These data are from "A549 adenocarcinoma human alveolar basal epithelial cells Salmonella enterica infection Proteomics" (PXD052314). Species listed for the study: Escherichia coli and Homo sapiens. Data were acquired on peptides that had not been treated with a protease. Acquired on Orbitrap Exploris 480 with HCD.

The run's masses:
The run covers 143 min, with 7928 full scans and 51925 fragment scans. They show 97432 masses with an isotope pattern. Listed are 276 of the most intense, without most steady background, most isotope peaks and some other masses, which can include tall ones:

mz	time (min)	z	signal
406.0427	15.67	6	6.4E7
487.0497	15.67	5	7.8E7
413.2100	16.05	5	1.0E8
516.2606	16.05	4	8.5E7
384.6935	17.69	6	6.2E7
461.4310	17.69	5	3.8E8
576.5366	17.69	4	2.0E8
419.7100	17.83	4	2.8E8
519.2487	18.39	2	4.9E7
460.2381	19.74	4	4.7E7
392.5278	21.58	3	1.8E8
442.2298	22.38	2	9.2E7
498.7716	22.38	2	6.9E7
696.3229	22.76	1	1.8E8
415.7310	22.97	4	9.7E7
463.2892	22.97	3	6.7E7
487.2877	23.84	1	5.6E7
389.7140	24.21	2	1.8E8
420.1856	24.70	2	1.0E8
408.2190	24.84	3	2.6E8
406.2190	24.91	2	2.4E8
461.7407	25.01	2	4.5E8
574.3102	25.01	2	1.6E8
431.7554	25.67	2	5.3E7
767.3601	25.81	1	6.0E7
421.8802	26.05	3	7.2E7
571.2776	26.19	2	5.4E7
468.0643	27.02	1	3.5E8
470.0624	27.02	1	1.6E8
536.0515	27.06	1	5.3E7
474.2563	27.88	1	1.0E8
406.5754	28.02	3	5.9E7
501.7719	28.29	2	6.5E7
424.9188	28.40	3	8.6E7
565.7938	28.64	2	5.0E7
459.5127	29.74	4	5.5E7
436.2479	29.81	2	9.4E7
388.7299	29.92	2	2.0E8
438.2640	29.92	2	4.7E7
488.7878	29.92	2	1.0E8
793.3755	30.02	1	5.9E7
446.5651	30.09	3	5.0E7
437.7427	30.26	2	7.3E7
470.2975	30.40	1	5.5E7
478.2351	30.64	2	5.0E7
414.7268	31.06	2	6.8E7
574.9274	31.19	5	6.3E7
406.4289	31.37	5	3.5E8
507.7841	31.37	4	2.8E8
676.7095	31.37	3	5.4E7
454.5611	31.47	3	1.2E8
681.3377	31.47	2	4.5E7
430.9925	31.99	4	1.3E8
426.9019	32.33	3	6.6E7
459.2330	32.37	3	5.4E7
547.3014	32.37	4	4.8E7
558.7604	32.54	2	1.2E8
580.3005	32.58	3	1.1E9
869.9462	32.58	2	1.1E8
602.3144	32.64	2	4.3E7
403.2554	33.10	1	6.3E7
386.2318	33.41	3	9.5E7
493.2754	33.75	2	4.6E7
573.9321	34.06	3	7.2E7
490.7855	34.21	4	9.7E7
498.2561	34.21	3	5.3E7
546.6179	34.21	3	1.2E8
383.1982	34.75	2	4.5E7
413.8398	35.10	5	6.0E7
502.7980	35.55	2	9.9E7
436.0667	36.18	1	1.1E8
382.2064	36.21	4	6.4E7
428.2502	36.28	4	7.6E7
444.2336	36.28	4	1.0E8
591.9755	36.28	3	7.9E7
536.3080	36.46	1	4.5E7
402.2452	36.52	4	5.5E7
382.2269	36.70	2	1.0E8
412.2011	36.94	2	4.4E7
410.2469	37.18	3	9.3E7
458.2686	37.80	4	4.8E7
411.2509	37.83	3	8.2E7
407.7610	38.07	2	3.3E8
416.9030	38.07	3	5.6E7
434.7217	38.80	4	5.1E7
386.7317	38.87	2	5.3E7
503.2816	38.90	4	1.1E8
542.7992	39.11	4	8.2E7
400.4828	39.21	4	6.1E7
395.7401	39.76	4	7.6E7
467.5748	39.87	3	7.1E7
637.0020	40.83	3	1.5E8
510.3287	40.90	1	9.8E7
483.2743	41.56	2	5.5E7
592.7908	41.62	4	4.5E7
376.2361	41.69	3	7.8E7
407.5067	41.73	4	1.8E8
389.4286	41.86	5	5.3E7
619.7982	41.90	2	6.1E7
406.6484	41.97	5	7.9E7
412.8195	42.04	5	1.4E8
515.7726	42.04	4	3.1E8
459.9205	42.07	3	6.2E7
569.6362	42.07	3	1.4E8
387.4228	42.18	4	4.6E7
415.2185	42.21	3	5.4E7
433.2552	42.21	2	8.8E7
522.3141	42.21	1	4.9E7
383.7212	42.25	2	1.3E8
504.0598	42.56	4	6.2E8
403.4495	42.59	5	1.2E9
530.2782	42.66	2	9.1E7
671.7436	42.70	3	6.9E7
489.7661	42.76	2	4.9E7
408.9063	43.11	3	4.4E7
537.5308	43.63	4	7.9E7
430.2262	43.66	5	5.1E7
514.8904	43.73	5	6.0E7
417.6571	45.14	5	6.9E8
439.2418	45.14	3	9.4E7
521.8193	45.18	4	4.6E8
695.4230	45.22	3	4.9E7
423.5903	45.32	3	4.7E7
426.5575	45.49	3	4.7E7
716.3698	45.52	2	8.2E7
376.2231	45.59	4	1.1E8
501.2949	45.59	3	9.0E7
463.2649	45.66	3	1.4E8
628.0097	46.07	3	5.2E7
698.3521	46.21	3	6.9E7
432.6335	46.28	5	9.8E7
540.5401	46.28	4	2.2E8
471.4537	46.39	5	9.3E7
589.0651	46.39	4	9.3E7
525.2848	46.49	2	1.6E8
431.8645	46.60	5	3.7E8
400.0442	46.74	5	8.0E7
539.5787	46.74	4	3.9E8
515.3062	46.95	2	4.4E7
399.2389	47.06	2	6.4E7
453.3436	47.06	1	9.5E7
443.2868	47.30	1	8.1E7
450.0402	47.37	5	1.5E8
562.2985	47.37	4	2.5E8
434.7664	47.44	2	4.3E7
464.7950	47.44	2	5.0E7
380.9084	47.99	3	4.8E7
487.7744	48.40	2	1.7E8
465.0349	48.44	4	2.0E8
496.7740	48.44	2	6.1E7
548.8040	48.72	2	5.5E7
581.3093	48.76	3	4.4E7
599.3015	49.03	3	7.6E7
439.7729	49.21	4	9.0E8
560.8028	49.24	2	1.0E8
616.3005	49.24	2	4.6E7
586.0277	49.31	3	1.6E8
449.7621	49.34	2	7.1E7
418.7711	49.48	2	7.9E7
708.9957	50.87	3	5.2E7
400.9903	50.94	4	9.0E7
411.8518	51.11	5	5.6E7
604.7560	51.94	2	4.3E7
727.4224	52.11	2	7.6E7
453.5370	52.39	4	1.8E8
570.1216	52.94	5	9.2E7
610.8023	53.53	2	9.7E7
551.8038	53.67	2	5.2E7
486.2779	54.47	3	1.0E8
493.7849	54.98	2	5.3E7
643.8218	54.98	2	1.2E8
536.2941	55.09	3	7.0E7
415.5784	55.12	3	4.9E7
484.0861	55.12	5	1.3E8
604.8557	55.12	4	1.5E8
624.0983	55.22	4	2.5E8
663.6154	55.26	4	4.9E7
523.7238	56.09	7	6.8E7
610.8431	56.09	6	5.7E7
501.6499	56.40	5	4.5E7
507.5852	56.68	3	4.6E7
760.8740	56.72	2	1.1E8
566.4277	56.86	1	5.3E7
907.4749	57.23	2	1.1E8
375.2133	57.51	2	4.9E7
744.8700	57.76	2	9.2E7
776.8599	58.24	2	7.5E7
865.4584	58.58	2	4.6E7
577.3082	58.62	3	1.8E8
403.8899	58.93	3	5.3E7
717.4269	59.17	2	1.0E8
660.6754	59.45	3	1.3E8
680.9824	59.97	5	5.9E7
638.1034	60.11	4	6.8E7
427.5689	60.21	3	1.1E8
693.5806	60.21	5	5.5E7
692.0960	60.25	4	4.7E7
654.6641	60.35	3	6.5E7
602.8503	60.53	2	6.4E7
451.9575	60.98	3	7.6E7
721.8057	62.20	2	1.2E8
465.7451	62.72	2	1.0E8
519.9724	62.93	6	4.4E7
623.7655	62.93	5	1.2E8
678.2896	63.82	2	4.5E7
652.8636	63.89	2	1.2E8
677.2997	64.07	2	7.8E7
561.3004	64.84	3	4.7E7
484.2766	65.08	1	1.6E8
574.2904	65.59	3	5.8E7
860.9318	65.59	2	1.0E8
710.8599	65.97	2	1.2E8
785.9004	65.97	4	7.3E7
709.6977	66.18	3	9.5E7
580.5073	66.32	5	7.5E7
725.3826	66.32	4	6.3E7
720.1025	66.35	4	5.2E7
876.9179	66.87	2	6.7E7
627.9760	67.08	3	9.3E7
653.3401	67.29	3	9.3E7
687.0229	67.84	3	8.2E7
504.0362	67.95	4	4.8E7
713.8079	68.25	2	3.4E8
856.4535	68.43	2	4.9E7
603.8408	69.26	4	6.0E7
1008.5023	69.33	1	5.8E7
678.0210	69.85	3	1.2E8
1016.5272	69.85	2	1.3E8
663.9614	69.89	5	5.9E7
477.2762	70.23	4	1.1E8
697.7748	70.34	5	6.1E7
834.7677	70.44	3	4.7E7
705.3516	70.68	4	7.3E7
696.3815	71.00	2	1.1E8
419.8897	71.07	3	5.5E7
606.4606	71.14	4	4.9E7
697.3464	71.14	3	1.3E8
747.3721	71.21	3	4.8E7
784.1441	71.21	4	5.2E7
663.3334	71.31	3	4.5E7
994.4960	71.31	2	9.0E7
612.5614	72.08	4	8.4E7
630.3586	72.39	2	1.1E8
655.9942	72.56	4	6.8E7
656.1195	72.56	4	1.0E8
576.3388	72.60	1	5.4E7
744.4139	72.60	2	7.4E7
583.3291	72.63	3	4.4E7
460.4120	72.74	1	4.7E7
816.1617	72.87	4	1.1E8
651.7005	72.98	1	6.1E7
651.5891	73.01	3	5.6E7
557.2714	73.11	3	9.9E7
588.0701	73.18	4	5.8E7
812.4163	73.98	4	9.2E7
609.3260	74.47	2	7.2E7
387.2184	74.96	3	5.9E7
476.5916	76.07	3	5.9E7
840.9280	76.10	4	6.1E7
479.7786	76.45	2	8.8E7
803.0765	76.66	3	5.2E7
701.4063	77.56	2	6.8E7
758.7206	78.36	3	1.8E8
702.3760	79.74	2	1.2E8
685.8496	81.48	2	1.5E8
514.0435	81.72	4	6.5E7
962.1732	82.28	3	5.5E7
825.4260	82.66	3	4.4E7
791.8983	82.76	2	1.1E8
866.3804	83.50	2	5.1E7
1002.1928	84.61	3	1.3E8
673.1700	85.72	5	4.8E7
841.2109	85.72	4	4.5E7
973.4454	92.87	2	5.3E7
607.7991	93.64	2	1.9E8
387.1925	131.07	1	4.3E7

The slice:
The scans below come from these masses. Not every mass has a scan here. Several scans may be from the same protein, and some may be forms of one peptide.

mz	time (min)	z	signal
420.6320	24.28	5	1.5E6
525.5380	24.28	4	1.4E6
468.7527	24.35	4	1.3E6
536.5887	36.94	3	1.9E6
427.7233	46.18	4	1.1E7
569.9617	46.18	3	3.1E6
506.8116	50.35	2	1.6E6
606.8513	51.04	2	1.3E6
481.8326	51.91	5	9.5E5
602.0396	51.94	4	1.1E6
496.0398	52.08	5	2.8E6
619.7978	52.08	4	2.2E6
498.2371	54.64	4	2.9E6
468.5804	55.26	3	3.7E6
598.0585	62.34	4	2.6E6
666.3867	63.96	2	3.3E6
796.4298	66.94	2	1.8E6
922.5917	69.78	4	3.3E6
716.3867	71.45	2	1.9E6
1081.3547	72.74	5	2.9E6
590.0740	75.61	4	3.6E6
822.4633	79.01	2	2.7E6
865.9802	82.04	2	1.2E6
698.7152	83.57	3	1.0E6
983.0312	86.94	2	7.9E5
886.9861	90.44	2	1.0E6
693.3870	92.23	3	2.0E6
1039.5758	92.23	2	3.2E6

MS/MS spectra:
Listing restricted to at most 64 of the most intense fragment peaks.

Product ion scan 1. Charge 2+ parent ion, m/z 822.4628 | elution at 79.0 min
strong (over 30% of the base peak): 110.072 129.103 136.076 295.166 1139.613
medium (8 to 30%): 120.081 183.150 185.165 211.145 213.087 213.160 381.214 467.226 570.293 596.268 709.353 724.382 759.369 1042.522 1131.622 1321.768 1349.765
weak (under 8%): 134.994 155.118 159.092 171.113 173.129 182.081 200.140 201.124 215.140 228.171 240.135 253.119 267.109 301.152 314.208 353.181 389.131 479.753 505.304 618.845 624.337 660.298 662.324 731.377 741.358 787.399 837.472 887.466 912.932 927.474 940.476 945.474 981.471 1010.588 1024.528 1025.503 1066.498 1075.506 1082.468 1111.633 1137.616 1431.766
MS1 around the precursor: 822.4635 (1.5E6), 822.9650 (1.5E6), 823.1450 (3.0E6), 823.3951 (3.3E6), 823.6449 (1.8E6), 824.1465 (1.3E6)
Explained peaks: 295.17 [y2] | 505.30 [y4] | 1131.62 [y9] | 1431.77 [y12] | 213.16 [b2] | 314.21 [b3] | 1010.59 [b9] | 1139.61 [b10] | 618.85 [b11^2] | 1349.77 [b12] | 185.17 [a2] | 1111.63 [a10] | 1321.77 [a12] | 301.15 [internal TAQ] | 724.38 [internal PRLMEP] | 136.08 [imm Y]
Proposed peptide: VLTAQPRLMEPIYL
ID confidence: 0.99
Source protein: Elongation factor 2 (EEF2, P13639)

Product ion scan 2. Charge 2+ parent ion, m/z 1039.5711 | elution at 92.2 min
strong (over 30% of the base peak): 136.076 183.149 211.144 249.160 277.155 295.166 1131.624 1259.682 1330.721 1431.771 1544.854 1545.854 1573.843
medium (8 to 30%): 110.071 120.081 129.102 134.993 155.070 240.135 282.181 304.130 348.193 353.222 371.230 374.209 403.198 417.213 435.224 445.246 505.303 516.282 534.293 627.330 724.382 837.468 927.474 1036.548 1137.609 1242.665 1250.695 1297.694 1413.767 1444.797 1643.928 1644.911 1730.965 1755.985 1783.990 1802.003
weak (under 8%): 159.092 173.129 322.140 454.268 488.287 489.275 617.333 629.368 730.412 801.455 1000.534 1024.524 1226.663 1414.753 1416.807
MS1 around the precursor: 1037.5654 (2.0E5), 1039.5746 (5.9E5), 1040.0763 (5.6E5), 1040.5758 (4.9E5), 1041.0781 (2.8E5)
Compared with scan 1, the neutral mass is about 434.22 Da heavier. The peaks in common include that scan's y2, y4, y9 and y12. Shifted by that mass: that scan's b9 to 1444.80 (b13 here), b10 to 1573.84 (b14 here), b12 to 1783.99 (b16 here).
Explained peaks: 295.17 [y2] | 505.30 [y4] | 1131.62 [y9] | 1259.68 [y10] | 1330.72 [y11] | 1431.77 [y12] | 1544.85 [y13] | 1643.93 [y14] | 1730.97 [y15] | 1802.00 [y16] | 277.16 [b2] | 348.19 [b3] | 435.22 [b4] | 534.29 [b5] | 1444.80 [b13] | 1573.84 [b14] | 1783.99 [b16] | 1242.67 [y10-NH3] | 1413.77 [y12-H2O] | 1414.75 [y12-NH3] | 417.21 [b4-H2O] | 516.28 [b5-H2O] | 629.37 [b6-H2O] | 730.41 [b7-H2O] | 801.46 [b8-H2O] | 249.16 [a2] | 1416.81 [a13] | 1545.85 [a14] | 1755.99 [a16] | 183.15 [internal PI-CO] | 211.14 [internal PI] | 304.13 [internal YAS-H2O] | 322.14 [internal YAS] | 371.23 [internal ASVL] | 374.21 [internal PIY] | 627.33 [internal PRLME] | 724.38 [internal PRLMEP] | 136.08 [imm Y]
Proposed peptide: LYASVLTAQPRLMEPIYL
ID confidence: 0.99
Source protein: Elongation factor 2 (EEF2, P13639)

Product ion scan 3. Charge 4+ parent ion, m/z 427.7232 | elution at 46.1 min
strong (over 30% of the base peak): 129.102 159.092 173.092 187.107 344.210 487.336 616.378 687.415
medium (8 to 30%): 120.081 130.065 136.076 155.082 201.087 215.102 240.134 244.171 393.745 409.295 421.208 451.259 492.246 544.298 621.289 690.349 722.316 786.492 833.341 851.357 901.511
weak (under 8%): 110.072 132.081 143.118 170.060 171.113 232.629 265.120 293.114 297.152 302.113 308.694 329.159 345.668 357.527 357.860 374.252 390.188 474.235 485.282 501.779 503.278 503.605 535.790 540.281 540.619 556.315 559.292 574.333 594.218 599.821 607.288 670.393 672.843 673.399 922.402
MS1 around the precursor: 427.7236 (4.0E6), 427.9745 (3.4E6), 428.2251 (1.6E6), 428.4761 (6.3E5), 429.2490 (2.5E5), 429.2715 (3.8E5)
Explained peaks: 487.34 [y4] | 244.17 [y4^2] | 616.38 [y5] | 308.69 [y5^2] | 687.42 [y6] | 344.21 [y6^2] | 393.75 [y7^2] | 901.51 [y8] | 451.26 [y8^2] | 544.30 [y9^2] | 690.35 [y11^2] | 201.09 [b2] | 492.25 [b4] | 621.29 [b5] | 922.40 [b7] | 670.39 [y6-NH3] | 535.79 [y9-NH3^2] | 599.82 [y10-H2O^2] | 474.24 [b4-H2O] | 173.09 [a2] | 143.12 [internal VA-CO] | 171.11 [internal VA] | 187.11 [internal DV-CO] | 215.10 [internal DV] | 265.12 [internal YE-CO] | 293.11 [internal YE] | 302.11 [internal WD] | 421.21 [internal EKY] | 485.28 [internal EARK] | 594.22 [internal YEWD] | 607.29 [internal KYEW] | 136.08 [imm Y] | 159.09 [imm W]
Proposed peptide: AEKYEWDVAEARKI
ID confidence: 0.99
Source protein: Elongation factor 2 (EEF2, P13639)

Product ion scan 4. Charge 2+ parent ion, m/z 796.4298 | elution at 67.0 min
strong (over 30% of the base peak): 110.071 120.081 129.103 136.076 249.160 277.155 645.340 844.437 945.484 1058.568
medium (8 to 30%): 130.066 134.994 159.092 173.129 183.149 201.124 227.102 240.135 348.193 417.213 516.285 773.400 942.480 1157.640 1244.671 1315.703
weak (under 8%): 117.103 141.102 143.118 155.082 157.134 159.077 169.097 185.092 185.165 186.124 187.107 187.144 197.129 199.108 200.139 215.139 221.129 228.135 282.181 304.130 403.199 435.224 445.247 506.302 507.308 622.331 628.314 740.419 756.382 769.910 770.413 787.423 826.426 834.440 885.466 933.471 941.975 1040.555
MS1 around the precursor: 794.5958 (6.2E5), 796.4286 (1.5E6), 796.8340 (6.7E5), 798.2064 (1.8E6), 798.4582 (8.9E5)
Against scan 2, this peptide measures about 486.28 Da lighter. Shared peaks include scan 2's b2, b3 and b4. Shifted by that mass: scan 2's y9 to 645.34 (y5 here), y10 to 773.40 (y6 here), y11 to 844.44 (y7 here), y12 to 945.48 (y8 here), y13 to 1058.57 (y9 here).
Explained peaks: 645.34 [y5] | 773.40 [y6] | 844.44 [y7] | 945.48 [y8] | 1058.57 [y9] | 1157.64 [y10] | 1244.67 [y11] | 1315.70 [y12] | 277.16 [b2] | 348.19 [b3] | 435.22 [b4] | 628.31 [y5-NH3] | 826.43 [y7-H2O] | 1040.56 [y9-H2O] | 417.21 [b4-H2O] | 516.29 [b5-H2O] | 249.16 [a2] | 787.42 [parent-H2O^2] | 159.08 [internal AS] | 169.10 [internal SV-H2O] | 187.11 [internal SV] | 187.14 [internal LT-CO] | 197.13 [internal LT-H2O] | 215.14 [internal LT] | 136.08 [imm Y]
Proposed peptide: LYASVLTAQPRLME
ID confidence: 0.99
Source protein: Elongation factor 2 (EEF2, P13639)

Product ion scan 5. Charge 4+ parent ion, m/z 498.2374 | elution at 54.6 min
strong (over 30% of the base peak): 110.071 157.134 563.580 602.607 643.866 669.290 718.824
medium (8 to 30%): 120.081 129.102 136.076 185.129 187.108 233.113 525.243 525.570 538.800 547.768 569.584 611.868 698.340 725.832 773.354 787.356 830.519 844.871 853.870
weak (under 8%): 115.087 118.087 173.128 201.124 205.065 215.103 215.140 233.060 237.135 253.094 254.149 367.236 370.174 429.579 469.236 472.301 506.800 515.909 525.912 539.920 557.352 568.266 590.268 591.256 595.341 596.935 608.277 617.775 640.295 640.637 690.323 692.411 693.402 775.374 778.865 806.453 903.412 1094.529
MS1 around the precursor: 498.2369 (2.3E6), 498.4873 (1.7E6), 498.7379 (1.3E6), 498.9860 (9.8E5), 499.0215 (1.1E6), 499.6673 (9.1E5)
Explained peaks: 118.09 [y1] | 233.11 [y2] | 370.17 [y3] | 469.24 [y4] | 568.27 [y14^3] | 903.41 [y15^2] | 602.61 [y15^3] | 640.30 [y16^3] | 185.13 [b2] | 215.10 [y2-H2O] | 778.87 [y13-NH3^2] | 157.13 [a2] | 110.07 [imm H] | 120.08 [imm F]
Proposed peptide: ALCEENMRGVRFDVHDV
ID confidence: 0.90
Source protein: Elongation factor 2 (EEF2, P13639)

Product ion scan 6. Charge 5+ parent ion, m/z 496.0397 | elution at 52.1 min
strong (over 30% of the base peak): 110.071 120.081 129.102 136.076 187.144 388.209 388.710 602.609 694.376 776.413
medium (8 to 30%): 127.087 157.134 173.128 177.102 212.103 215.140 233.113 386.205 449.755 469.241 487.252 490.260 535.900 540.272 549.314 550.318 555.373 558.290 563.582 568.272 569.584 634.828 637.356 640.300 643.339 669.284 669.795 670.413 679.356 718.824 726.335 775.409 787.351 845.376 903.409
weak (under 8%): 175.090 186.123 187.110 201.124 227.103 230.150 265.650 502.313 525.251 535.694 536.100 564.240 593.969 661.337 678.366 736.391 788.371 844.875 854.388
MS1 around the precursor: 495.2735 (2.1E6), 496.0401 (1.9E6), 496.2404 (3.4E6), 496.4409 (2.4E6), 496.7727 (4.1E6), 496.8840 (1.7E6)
Relative to scan 5, the neutral mass is about 486.24 Da heavier. The peaks in common include scan 5's y2, y4, y14^3, y15^3 and y16^3.
Explained peaks: 233.11 [y2] | 469.24 [y4] | 525.25 [y13^3] | 568.27 [y14^3] | 602.61 [y15^3] | 640.30 [y16^3] | 487.25 [b5] | 558.29 [b6] | 903.41 [b9] | 540.27 [b6-H2O] | 386.21 [internal KEGA] | 110.07 [imm H] | 120.08 [imm F]
Proposed peptide: ATKEGALCEENMRGVRFDVHDV
ID confidence: 0.90
Source protein: Elongation factor 2 (EEF2, P13639)

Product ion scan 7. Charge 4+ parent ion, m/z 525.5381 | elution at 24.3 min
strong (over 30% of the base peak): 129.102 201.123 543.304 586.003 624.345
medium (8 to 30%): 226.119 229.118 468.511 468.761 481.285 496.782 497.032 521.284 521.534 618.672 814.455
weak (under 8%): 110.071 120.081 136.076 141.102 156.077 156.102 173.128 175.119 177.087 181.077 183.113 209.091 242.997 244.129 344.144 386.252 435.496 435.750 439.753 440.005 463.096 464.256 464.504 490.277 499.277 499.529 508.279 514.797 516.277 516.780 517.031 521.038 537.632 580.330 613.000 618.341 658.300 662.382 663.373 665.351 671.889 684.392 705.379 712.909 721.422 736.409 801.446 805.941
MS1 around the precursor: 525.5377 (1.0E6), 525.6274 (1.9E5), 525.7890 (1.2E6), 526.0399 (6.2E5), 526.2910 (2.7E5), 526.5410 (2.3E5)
Explained peaks: 175.12 [y1] | 386.25 [y6^2] | 514.80 [y8^2] | 671.89 [y11^2] | 721.42 [y12^2] | 481.29 [y12^3] | 814.46 [y14^2] | 543.30 [y14^3] | 586.00 [y15^3] | 439.75 [y15^4] | 624.35 [y16^3] | 468.51 [y16^4] | 496.78 [y17^4] | 229.12 [b2] | 344.14 [b3] | 658.30 [b6] | 618.67 [b16^3] | 663.37 [y11-NH3^2] | 712.91 [y12-NH3^2] | 805.94 [y14-NH3^2] | 201.12 [a2] | 521.04 [parent-H2O^4] | 521.28 [parent-NH3^4] | 244.13 [internal DK] | 440.01 [y15^4 iso1] | 468.76 [y16^4 iso1] | 497.03 [y17^4 iso1] | 521.53 [parent-NH3^4 iso1]
Proposed peptide: DIDKGEVSARQELKQRAR
ID confidence: 0.99
Source protein: Elongation factor 2 (EEF2, P13639)

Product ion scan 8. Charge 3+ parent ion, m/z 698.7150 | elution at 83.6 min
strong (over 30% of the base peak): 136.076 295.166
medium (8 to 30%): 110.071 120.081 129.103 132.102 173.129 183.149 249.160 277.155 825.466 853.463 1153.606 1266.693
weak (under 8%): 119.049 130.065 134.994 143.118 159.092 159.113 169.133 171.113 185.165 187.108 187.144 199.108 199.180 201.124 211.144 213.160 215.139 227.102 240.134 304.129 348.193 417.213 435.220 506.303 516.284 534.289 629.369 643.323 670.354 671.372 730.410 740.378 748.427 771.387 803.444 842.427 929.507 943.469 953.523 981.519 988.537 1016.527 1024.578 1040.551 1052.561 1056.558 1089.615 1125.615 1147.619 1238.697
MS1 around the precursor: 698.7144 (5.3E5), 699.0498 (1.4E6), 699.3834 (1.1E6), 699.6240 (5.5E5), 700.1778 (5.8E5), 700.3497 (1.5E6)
Relative to scan 2, this peptide measures about 16.00 Da heavier. Shared peaks include that scan's b2, b3, b4, b5 and y2. Shifted by that mass: that scan's y9 to 1147.62.
Explained peaks: 132.10 [y1] | 295.17 [y2] | 1147.62 [y9] | 277.16 [b2] | 348.19 [b3] | 435.22 [b4] | 534.29 [b5] | 748.43 [b7] | 417.21 [b4-H2O] | 516.28 [b5-H2O] | 629.37 [b6-H2O] | 730.41 [b7-H2O] | 929.51 [b9-H2O] | 249.16 [a2] | 159.11 [internal SV-CO] | 183.15 [internal PI-CO] | 185.17 [internal VL-CO] | 187.11 [internal SV] | 187.14 [internal LT-CO] | 199.11 [internal EP-CO] | 211.14 [internal PI] | 213.16 [internal VL] | 215.14 [internal LT] | 227.10 [internal EP] | 643.32 [internal PRLM[Oxidation]E] | 740.38 [internal PRLM[Oxidation]EP] | 136.08 [imm Y]
Proposed peptide: LYASVLTAQPRLM[Oxidation]EPIYL
ID confidence: 0.90
Source protein: Elongation factor 2 (EEF2, P13639)

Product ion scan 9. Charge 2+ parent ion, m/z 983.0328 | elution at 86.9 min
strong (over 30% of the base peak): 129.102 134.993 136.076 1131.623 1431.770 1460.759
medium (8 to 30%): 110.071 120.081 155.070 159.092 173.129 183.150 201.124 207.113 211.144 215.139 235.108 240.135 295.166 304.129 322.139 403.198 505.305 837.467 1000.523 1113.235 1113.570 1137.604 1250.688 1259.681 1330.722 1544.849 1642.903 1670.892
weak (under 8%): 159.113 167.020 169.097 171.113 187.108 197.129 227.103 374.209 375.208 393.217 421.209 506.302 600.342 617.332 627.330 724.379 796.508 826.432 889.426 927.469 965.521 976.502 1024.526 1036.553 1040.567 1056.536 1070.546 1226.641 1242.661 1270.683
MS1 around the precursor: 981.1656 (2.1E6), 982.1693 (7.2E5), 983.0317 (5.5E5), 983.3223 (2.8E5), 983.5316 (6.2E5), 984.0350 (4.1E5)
Relative to scan 2, the neutral mass is about 113.08 Da lighter. Recurring here: scan 2's y2, y4, y9, y10, y11, y12 and y13. Moved by the same mass: scan 2's b4 to 322.14 (b3 here), b5 to 421.21 (b4 here), b14 to 1460.76 (b13 here), b16 to 1670.89 (b15 here).
Explained peaks: 295.17 [y2] | 505.31 [y4] | 1131.62 [y9] | 1259.68 [y10] | 1330.72 [y11] | 1431.77 [y12] | 1544.85 [y13] | 235.11 [b2] | 322.14 [b3] | 421.21 [b4] | 1460.76 [b13] | 1670.89 [b15] | 1242.66 [y10-NH3] | 304.13 [b3-H2O] | 403.20 [b4-H2O] | 617.33 [b6-H2O] | 207.11 [a2] | 393.22 [a4] | 1642.90 [a15] | 159.11 [internal SV-CO] | 169.10 [internal SV-H2O] | 183.15 [internal PI-CO] | 187.11 [internal SV] | 197.13 [internal LT-H2O] | 211.14 [internal PI] | 215.14 [internal LT] | 227.10 [internal EP] | 374.21 [internal PIY] | 627.33 [internal PRLME] | 724.38 [internal PRLMEP] | 136.08 [imm Y]
Proposed peptide: YASVLTAQPRLMEPIYL
ID confidence: 0.99
Source protein: Elongation factor 2 (EEF2, P13639)

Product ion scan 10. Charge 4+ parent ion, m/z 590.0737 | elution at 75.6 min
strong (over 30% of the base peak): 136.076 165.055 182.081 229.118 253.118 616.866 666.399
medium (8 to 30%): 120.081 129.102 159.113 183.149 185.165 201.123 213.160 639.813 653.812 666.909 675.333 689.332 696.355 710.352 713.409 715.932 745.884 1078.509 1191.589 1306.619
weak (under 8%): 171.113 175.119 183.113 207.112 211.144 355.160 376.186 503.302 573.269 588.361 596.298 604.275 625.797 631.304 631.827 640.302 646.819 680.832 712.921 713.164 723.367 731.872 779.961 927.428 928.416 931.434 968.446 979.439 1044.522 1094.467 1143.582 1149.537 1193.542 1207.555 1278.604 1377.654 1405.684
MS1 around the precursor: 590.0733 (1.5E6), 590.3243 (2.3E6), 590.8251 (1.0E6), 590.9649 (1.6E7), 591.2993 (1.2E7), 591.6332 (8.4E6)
Explained peaks: 175.12 [y1] | 503.30 [y8^2] | 616.87 [y11^2] | 666.40 [y12^2] | 715.93 [y13^2] | 779.96 [y14^2] | 229.12 [b2] | 573.27 [b5] | 927.43 [b8] | 201.12 [a2] | 355.16 [internal PEQ] | 136.08 [imm Y]
Proposed peptide: VEIQCPEQVVGGIYGVLNRKR
ID confidence: 0.90
Source protein: Elongation factor 2 (EEF2, P13639)

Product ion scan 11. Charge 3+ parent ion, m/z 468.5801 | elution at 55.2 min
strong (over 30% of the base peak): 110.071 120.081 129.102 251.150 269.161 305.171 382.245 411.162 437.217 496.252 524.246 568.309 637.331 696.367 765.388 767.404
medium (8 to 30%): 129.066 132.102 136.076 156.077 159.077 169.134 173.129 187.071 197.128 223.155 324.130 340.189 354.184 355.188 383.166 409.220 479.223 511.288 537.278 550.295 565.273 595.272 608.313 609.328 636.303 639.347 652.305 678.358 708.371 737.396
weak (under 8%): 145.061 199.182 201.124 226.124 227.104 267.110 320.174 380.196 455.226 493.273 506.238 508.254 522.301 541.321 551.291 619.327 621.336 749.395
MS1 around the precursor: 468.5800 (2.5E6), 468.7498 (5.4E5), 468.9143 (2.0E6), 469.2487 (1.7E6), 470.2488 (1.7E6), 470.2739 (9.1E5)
Explained peaks: 132.10 [y1] | 269.16 [y2] | 382.25 [y3] | 511.29 [y4] | 568.31 [y5] | 639.35 [y6] | 320.17 [y6^2] | 696.37 [y7] | 767.40 [y8] | 145.06 [b2] | 411.16 [b4] | 524.25 [b5] | 637.33 [b6] | 708.37 [b7] | 765.39 [b8] | 251.15 [y2-H2O] | 493.27 [y4-H2O] | 550.30 [y5-H2O] | 621.34 [y6-H2O] | 678.36 [y7-H2O] | 749.40 [y8-H2O] | 506.24 [b5-H2O] | 383.17 [a4] | 496.25 [a5] | 737.40 [a8] | 129.07 [internal AG] | 159.08 [internal GE-CO] | 187.07 [internal GE] | 267.11 [internal EH] | 324.13 [internal GEH] | 380.20 [internal EHI] | 437.22 [internal GEHI] | 110.07 [imm H]
Proposed peptide: SGEHIIAGAGELHL
ID confidence: 0.99
Source protein: Elongation factor 2 (EEF2, P13639)

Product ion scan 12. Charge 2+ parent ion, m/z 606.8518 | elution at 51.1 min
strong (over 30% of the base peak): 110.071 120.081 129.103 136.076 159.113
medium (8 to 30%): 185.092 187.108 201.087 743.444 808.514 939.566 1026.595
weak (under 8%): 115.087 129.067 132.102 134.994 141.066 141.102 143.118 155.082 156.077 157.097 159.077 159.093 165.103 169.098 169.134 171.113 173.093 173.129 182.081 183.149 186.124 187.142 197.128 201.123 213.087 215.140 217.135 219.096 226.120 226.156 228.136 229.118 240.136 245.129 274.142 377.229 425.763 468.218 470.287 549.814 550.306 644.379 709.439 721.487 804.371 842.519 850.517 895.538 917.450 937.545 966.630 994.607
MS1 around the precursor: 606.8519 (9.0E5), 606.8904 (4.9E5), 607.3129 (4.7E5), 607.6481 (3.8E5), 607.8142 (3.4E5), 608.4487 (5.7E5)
Explained peaks: 219.10 [y2] | 644.38 [y6] | 743.44 [y7] | 842.52 [y8] | 939.57 [y9] | 470.29 [y9^2] | 1026.60 [y10] | 187.11 [b2] | 274.14 [b3] | 895.54 [b9] | 994.61 [b10] | 201.09 [y2-H2O] | 169.10 [b2-H2O] | 159.11 [a2]
Proposed peptide: SVSPVVRVAVEA
ID confidence: 0.99
Source protein: Elongation factor 2 (EEF2, P13639)

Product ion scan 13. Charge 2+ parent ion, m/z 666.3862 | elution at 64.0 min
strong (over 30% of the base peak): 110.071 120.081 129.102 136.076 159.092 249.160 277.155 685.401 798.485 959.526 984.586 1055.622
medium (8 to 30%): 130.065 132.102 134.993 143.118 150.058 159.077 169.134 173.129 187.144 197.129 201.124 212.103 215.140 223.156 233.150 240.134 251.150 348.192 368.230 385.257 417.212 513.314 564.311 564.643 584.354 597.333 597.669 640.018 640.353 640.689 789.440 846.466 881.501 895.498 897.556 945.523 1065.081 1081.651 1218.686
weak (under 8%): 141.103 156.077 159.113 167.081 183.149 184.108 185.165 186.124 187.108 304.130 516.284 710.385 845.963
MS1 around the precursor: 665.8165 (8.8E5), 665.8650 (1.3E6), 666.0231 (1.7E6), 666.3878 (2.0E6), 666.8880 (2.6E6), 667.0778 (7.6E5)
Against scan 4, this peptide measures about 260.09 Da lighter. Recurring here: that scan's b2 and b3. Shifted by that mass: that scan's y5 to 385.26 (y3 here), y6 to 513.31 (y4 here), y7 to 584.35 (y5 here), y8 to 685.40 (y6 here), y9 to 798.49 (y7 here).
Explained peaks: 132.10 [y1] | 385.26 [y3] | 513.31 [y4] | 584.35 [y5] | 685.40 [y6] | 798.49 [y7] | 897.56 [y8] | 984.59 [y9] | 1055.62 [y10] | 1218.69 [y11] | 277.16 [b2] | 348.19 [b3] | 368.23 [y3-NH3] | 417.21 [b4-H2O] | 516.28 [b5-H2O] | 249.16 [a2] | 159.08 [internal AS] | 159.11 [internal SV-CO] | 187.11 [internal SV] | 187.14 [internal LT-CO] | 197.13 [internal LT-H2O] | 215.14 [internal LT] | 136.08 [imm Y]
Proposed peptide: LYASVLTAQPRL
ID confidence: 0.99
Source protein: Elongation factor 2 (EEF2, P13639)

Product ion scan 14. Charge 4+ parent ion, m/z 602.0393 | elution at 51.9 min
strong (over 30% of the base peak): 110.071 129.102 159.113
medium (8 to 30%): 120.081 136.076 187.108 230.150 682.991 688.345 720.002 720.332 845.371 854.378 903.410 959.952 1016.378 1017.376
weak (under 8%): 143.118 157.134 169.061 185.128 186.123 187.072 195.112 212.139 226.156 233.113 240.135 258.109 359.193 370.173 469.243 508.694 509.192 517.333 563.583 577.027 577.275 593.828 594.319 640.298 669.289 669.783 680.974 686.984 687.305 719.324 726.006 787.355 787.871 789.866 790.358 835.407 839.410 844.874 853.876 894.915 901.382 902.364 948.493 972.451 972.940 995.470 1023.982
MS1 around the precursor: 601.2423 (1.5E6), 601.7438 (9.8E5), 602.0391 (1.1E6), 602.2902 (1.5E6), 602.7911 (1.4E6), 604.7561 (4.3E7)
Relative to scan 6, the neutral mass is about 71.03 Da lighter. Shared peaks include that scan's y2, y4 and y16^3.
Explained peaks: 233.11 [y2] | 370.17 [y3] | 469.24 [y4] | 903.41 [y15^2] | 959.95 [y16^2] | 640.30 [y16^3] | 995.47 [y17^2] | 1023.98 [y18^2] | 682.99 [y18^3] | 726.01 [y19^3] | 230.15 [b2] | 359.19 [b3] | 212.14 [b2-H2O] | 258.11 [internal EGA] | 110.07 [imm H] | 120.08 [imm F]
Proposed peptide: TKEGALCEENMRGVRFDVHDV
ID confidence: 0.90
Source protein: Elongation factor 2 (EEF2, P13639)

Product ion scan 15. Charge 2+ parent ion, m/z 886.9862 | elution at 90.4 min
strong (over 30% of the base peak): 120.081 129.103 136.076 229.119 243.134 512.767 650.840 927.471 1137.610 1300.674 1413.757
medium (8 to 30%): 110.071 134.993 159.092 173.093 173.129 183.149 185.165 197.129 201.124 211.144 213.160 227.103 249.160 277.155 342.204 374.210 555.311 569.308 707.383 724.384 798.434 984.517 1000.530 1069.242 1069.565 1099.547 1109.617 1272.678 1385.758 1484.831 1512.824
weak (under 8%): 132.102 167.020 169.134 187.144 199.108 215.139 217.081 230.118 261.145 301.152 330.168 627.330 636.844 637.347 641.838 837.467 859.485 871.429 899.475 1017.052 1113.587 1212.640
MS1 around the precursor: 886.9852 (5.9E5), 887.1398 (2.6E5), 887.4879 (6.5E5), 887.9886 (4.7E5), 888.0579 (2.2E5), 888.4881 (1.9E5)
Explained peaks: 132.10 [y1] | 261.15 [y2] | 173.09 [b2] | 301.15 [b3] | 798.43 [b7] | 927.47 [b8] | 512.77 [b9^2] | 1137.61 [b10] | 569.31 [b10^2] | 1300.67 [b11] | 650.84 [b11^2] | 1413.76 [b12] | 707.38 [b12^2] | 1512.82 [b13] | 243.13 [y2-H2O] | 342.20 [y3-H2O] | 641.84 [b11-H2O^2] | 899.48 [a8] | 1109.62 [a10] | 1272.68 [a11] | 1385.76 [a12] | 1484.83 [a13] | 183.15 [internal PI-CO] | 185.17 [internal LV-CO] | 199.11 [internal EP-CO] | 201.12 [internal VE-CO] | 211.14 [internal PI] | 213.16 [internal LV] | 227.10 [internal EP] | 229.12 [internal VE] | 249.16 [internal IY-CO] | 277.16 [internal IY] | 374.21 [internal PIY] | 627.33 [internal PRLME] | 724.38 [internal PRLMEP] | 136.08 [imm Y]
Proposed peptide: TAQPRLMEPIYLVEI
ID confidence: 0.99
Source protein: Elongation factor 2 (EEF2, P13639)

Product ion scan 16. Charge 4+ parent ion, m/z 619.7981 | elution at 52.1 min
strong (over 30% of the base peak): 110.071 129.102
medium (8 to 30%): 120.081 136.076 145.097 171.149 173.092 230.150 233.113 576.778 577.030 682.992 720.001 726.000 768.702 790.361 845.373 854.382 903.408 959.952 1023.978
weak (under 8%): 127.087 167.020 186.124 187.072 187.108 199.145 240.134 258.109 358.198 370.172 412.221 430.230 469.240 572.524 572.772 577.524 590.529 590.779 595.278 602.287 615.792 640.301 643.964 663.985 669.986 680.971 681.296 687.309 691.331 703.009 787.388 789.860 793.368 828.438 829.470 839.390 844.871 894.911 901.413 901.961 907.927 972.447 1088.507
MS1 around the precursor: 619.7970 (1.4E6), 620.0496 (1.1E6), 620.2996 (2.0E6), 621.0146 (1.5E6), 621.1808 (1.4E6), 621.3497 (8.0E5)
Same neutral mass as scan 6, at another charge and at about the same time. Recurring here: scan 6's y2, y4 and y16^3.
Explained peaks: 233.11 [y2] | 370.17 [y3] | 469.24 [y4] | 787.39 [y13^2] | 959.95 [y16^2] | 640.30 [y16^3] | 663.99 [y17^3] | 1023.98 [y18^2] | 682.99 [y18^3] | 1088.51 [y19^2] | 726.00 [y19^3] | 768.70 [y20^3] | 576.78 [y20^4] | 173.09 [b2] | 430.23 [b4] | 669.99 [b18^3] | 703.01 [b19^3] | 412.22 [b4-H2O] | 145.10 [a2] | 258.11 [internal EGA] | 110.07 [imm H] | 120.08 [imm F] | 577.03 [y20^4 iso1]
Proposed peptide: ATKEGALCEENMRGVRFDVHDV
ID confidence: 0.90
Source protein: Elongation factor 2 (EEF2, P13639)

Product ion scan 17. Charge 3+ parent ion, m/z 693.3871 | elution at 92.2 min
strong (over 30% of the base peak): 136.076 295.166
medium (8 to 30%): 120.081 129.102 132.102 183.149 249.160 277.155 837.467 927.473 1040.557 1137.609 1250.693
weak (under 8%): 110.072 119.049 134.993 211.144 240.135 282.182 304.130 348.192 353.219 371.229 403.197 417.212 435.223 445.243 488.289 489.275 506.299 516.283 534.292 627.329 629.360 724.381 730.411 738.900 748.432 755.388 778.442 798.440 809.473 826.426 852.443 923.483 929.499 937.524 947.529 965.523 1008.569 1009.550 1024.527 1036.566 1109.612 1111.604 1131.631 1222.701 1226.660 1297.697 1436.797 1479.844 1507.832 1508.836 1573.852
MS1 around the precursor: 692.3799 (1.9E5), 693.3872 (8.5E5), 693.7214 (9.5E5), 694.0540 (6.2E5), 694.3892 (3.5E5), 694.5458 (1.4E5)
The same neutral mass as scan 2, at another charge and at about the same time. Shared peaks include scan 2's b2, b3, b4, b5, b14, y2 and y9.
Explained peaks: 132.10 [y1] | 295.17 [y2] | 1131.63 [y9] | 277.16 [b2] | 348.19 [b3] | 435.22 [b4] | 534.29 [b5] | 748.43 [b7] | 947.53 [b9] | 1573.85 [b14] | 417.21 [b4-H2O] | 516.28 [b5-H2O] | 629.36 [b6-H2O] | 730.41 [b7-H2O] | 929.50 [b9-H2O] | 965.52 [b17-NH3^2] | 249.16 [a2] | 506.30 [a5] | 183.15 [internal PI-CO] | 211.14 [internal PI] | 371.23 [internal ASVL] | 627.33 [internal PRLME] | 724.38 [internal PRLMEP] | 136.08 [imm Y]
Proposed peptide: LYASVLTAQPRLMEPIYL
ID confidence: 0.90
Source protein: Elongation factor 2 (EEF2, P13639)

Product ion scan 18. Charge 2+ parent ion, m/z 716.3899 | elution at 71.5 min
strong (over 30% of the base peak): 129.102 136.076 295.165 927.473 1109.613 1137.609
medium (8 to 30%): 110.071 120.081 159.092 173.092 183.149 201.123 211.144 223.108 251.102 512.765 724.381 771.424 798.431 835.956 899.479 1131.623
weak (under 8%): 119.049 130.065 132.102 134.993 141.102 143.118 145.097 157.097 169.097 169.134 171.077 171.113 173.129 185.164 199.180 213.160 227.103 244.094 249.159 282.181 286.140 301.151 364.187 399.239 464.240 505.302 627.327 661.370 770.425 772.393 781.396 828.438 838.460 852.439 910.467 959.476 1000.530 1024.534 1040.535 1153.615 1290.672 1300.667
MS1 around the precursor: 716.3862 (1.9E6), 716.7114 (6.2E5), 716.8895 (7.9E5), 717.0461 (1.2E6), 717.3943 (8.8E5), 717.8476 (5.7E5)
Against scan 1, the neutral mass is about 212.15 Da lighter. Recurring here: scan 1's y2, y4 and y9. Shifted by that mass, divided by the ion's charge: that scan's b9 to 798.43 (b7 here), b10 to 927.47 (b8 here), b11^2 to 512.77 (b9^2 here), b12 to 1137.61 (b10 here).
Explained peaks: 132.10 [y1] | 295.17 [y2] | 505.30 [y4] | 1131.62 [y9] | 173.09 [b2] | 301.15 [b3] | 798.43 [b7] | 927.47 [b8] | 464.24 [b8^2] | 1024.53 [b9] | 512.77 [b9^2] | 1137.61 [b10] | 1300.67 [b11] | 781.40 [b7-NH3] | 145.10 [a2] | 899.48 [a8] | 1109.61 [a10] | 183.15 [internal PI-CO] | 211.14 [internal PI] | 227.10 [internal EP] | 627.33 [internal PRLME] | 724.38 [internal PRLMEP] | 136.08 [imm Y]
Proposed peptide: TAQPRLMEPIYL
ID confidence: 0.90
Source protein: Elongation factor 2 (EEF2, P13639)

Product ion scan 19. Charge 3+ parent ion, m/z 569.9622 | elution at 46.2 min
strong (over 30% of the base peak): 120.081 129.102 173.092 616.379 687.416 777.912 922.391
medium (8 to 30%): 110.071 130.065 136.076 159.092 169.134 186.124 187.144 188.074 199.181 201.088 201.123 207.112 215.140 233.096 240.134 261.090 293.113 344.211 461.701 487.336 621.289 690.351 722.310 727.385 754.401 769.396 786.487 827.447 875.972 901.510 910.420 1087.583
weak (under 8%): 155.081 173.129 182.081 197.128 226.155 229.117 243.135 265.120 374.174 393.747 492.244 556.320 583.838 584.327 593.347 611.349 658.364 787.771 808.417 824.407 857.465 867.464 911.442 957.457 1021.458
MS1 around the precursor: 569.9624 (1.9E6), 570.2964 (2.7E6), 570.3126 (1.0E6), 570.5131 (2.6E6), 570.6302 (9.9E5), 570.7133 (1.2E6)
The same neutral mass as scan 3, at another charge and at about the same time. The peaks in common include that scan's b7, y4, y5, y6, y6^2, y7^2, y8 and y11^2.
Explained peaks: 487.34 [y4] | 616.38 [y5] | 687.42 [y6] | 344.21 [y6^2] | 786.49 [y7] | 393.75 [y7^2] | 901.51 [y8] | 1087.58 [y9] | 690.35 [y11^2] | 754.40 [y12^2] | 201.09 [b2] | 492.24 [b4] | 621.29 [b5] | 922.39 [b7] | 461.70 [b7^2] | 1021.46 [b8] | 173.09 [a2] | 265.12 [internal YE-CO] | 293.11 [internal YE] | 136.08 [imm Y] | 159.09 [imm W]
Proposed peptide: AEKYEWDVAEARKI
ID confidence: 0.99
Source protein: Elongation factor 2 (EEF2, P13639)

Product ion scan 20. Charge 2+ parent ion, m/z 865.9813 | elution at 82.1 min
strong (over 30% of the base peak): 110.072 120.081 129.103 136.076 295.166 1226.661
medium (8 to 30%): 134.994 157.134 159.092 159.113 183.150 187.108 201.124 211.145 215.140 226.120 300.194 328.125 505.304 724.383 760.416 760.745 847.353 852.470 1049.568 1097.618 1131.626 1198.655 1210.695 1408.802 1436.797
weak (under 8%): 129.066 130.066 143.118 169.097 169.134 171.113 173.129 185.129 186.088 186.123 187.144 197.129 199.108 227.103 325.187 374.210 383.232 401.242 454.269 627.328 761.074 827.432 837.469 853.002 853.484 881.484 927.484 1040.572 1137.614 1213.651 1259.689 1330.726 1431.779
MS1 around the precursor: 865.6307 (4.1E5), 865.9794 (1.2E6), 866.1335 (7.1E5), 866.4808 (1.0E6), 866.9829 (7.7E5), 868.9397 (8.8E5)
Compared with scan 1, this peptide measures about 87.04 Da heavier. The peaks in common include that scan's y2, y4, y9 and y12. Moved by the same mass: scan 1's b2 to 300.19 (b3 here), b3 to 401.24 (b4 here), b9 to 1097.62 (b10 here), b10 to 1226.66 (b11 here), b12 to 1436.80 (b13 here).
Explained peaks: 295.17 [y2] | 505.30 [y4] | 1131.63 [y9] | 1259.69 [y10] | 1330.73 [y11] | 1431.78 [y12] | 187.11 [b2] | 300.19 [b3] | 401.24 [b4] | 853.48 [b8] | 1097.62 [b10] | 1226.66 [b11] | 1436.80 [b13] | 169.10 [b2-H2O] | 383.23 [b4-H2O] | 454.27 [b5-H2O] | 159.11 [a2] | 1408.80 [a13] | 183.15 [internal PI-CO] | 187.14 [internal LT-CO] | 197.13 [internal LT-H2O] | 199.11 [internal EP-CO] | 211.15 [internal PI] | 215.14 [internal LT] | 226.12 [internal QP] | 227.10 [internal EP] | 374.21 [internal PIY] | 627.33 [internal PRLME] | 724.38 [internal PRLMEP] | 136.08 [imm Y]
Proposed peptide: SVLTAQPRLMEPIYL
ID confidence: 0.99
Source protein: Elongation factor 2 (EEF2, P13639)

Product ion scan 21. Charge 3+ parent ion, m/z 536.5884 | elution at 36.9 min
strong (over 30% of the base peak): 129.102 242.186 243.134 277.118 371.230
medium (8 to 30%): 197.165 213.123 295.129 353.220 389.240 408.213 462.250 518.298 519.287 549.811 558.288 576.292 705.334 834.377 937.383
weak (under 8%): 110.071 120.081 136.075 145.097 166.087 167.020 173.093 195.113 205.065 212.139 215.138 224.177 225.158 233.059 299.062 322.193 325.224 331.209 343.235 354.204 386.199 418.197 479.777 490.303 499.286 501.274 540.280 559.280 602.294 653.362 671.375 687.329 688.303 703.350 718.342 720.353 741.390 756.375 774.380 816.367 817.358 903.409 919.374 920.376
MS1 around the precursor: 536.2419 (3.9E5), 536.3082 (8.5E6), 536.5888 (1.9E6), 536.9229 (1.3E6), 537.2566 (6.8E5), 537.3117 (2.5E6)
Explained peaks: 331.21 [y3] | 462.25 [y4] | 576.29 [y5] | 705.33 [y6] | 834.38 [y7] | 937.38 [y8] | 718.34 [y13^2] | 173.09 [b2] | 558.29 [b6] | 671.38 [b7] | 774.38 [b8] | 687.33 [y6-H2O] | 688.30 [y6-NH3] | 816.37 [y7-H2O] | 817.36 [y7-NH3] | 919.37 [y8-H2O] | 540.28 [b6-H2O] | 653.36 [b7-H2O] | 756.38 [b8-H2O] | 145.10 [a2]
Proposed peptide: ATKEGALCEENMRGV
ID confidence: 0.99
Source protein: Elongation factor 2 (EEF2, P13639)

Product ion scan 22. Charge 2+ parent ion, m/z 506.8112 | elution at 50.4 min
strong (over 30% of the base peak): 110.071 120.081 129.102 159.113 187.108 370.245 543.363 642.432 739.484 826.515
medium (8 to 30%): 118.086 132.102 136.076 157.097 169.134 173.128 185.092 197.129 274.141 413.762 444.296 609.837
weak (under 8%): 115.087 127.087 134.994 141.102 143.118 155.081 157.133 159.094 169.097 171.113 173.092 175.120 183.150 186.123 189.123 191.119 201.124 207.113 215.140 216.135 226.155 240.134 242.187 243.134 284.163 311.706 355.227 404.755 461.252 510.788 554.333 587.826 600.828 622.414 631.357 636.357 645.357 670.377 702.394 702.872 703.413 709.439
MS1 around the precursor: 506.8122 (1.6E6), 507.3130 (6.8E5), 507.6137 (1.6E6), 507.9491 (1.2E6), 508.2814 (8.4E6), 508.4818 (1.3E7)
Relative to scan 12, the neutral mass is about 200.08 Da lighter. Shared peaks include that scan's b2 and b3. Moved by the same mass, divided by the ion's charge: that scan's y6 to 444.30 (y4 here), y7 to 543.36 (y5 here), y8 to 642.43 (y6 here), y9 to 739.48 (y7 here), y9^2 to 370.25 (y7^2 here).
Explained peaks: 118.09 [y1] | 189.12 [y2] | 444.30 [y4] | 543.36 [y5] | 642.43 [y6] | 739.48 [y7] | 370.25 [y7^2] | 826.52 [y8] | 413.76 [y8^2] | 187.11 [b2] | 274.14 [b3] | 171.11 [y2-H2O] | 404.76 [y8-H2O^2] | 169.10 [b2-H2O] | 159.11 [a2] | 157.10 [internal SP-CO] | 169.13 [internal PV-CO] | 185.09 [internal SP] | 197.13 [internal PV] | 284.16 [internal VSP]
Proposed peptide: SVSPVVRVAV
ID confidence: 0.99
Source protein: Elongation factor 2 (EEF2, P13639)

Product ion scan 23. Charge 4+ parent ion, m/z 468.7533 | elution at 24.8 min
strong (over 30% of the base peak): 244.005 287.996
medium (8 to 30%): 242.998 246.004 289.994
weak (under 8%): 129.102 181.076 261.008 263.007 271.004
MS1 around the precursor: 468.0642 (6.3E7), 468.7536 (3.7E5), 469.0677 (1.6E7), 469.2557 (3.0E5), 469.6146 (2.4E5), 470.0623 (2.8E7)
Explained peaks: no assignments
Proposed peptide: DIDKGEVSARQELKQR
ID confidence: 0.35
Source protein: Elongation factor 2 (EEF2, P13639), if the peptide is right

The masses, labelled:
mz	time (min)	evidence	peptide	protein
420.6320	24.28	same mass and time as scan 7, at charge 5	DIDKGEVSARQELKQRAR	EEF2
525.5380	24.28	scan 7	DIDKGEVSARQELKQRAR	EEF2
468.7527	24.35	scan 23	DIDKGEVSARQELKQR (only a guess)	EEF2, if the peptide is right
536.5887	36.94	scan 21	ATKEGALCEENMRGV	EEF2
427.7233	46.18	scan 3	AEKYEWDVAEARKI	EEF2
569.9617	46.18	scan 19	AEKYEWDVAEARKI	EEF2
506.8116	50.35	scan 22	SVSPVVRVAV	EEF2
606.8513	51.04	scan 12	SVSPVVRVAVEA	EEF2
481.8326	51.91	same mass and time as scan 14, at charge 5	TKEGALCEENMRGVRFDVHDV	EEF2
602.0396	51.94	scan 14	TKEGALCEENMRGVRFDVHDV	EEF2
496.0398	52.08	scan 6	ATKEGALCEENMRGVRFDVHDV	EEF2
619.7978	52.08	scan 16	ATKEGALCEENMRGVRFDVHDV	EEF2
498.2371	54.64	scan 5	ALCEENMRGVRFDVHDV	EEF2
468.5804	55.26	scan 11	SGEHIIAGAGELHL	EEF2
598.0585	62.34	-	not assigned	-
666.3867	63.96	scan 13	LYASVLTAQPRL	EEF2
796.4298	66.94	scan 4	LYASVLTAQPRLME	EEF2
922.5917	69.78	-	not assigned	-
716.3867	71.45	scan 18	TAQPRLMEPIYL	EEF2
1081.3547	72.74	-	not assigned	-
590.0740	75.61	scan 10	VEIQCPEQVVGGIYGVLNRKR	EEF2
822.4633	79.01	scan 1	VLTAQPRLMEPIYL	EEF2
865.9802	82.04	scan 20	SVLTAQPRLMEPIYL	EEF2
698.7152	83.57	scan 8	LYASVLTAQPRLM[Oxidation]EPIYL	EEF2
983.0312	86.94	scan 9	YASVLTAQPRLMEPIYL	EEF2
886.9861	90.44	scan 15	TAQPRLMEPIYLVEI	EEF2
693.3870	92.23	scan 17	LYASVLTAQPRLMEPIYL	EEF2
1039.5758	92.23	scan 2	LYASVLTAQPRLMEPIYL	EEF2

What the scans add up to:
- Scans 1, 2, 3, 4, 5, 6, 7, 8, 9, 10, 11, 12, 13, 14, 15, 16, 17, 18, 19, 20, 21 and 22: 18 peptides of Elongation factor 2 (EEF2, P13639). These scans cover residues 500-511, 541-554, 616-633, 636-649, 686-707 and 729-767 of its 858 residues. Scan 23 may belong here too.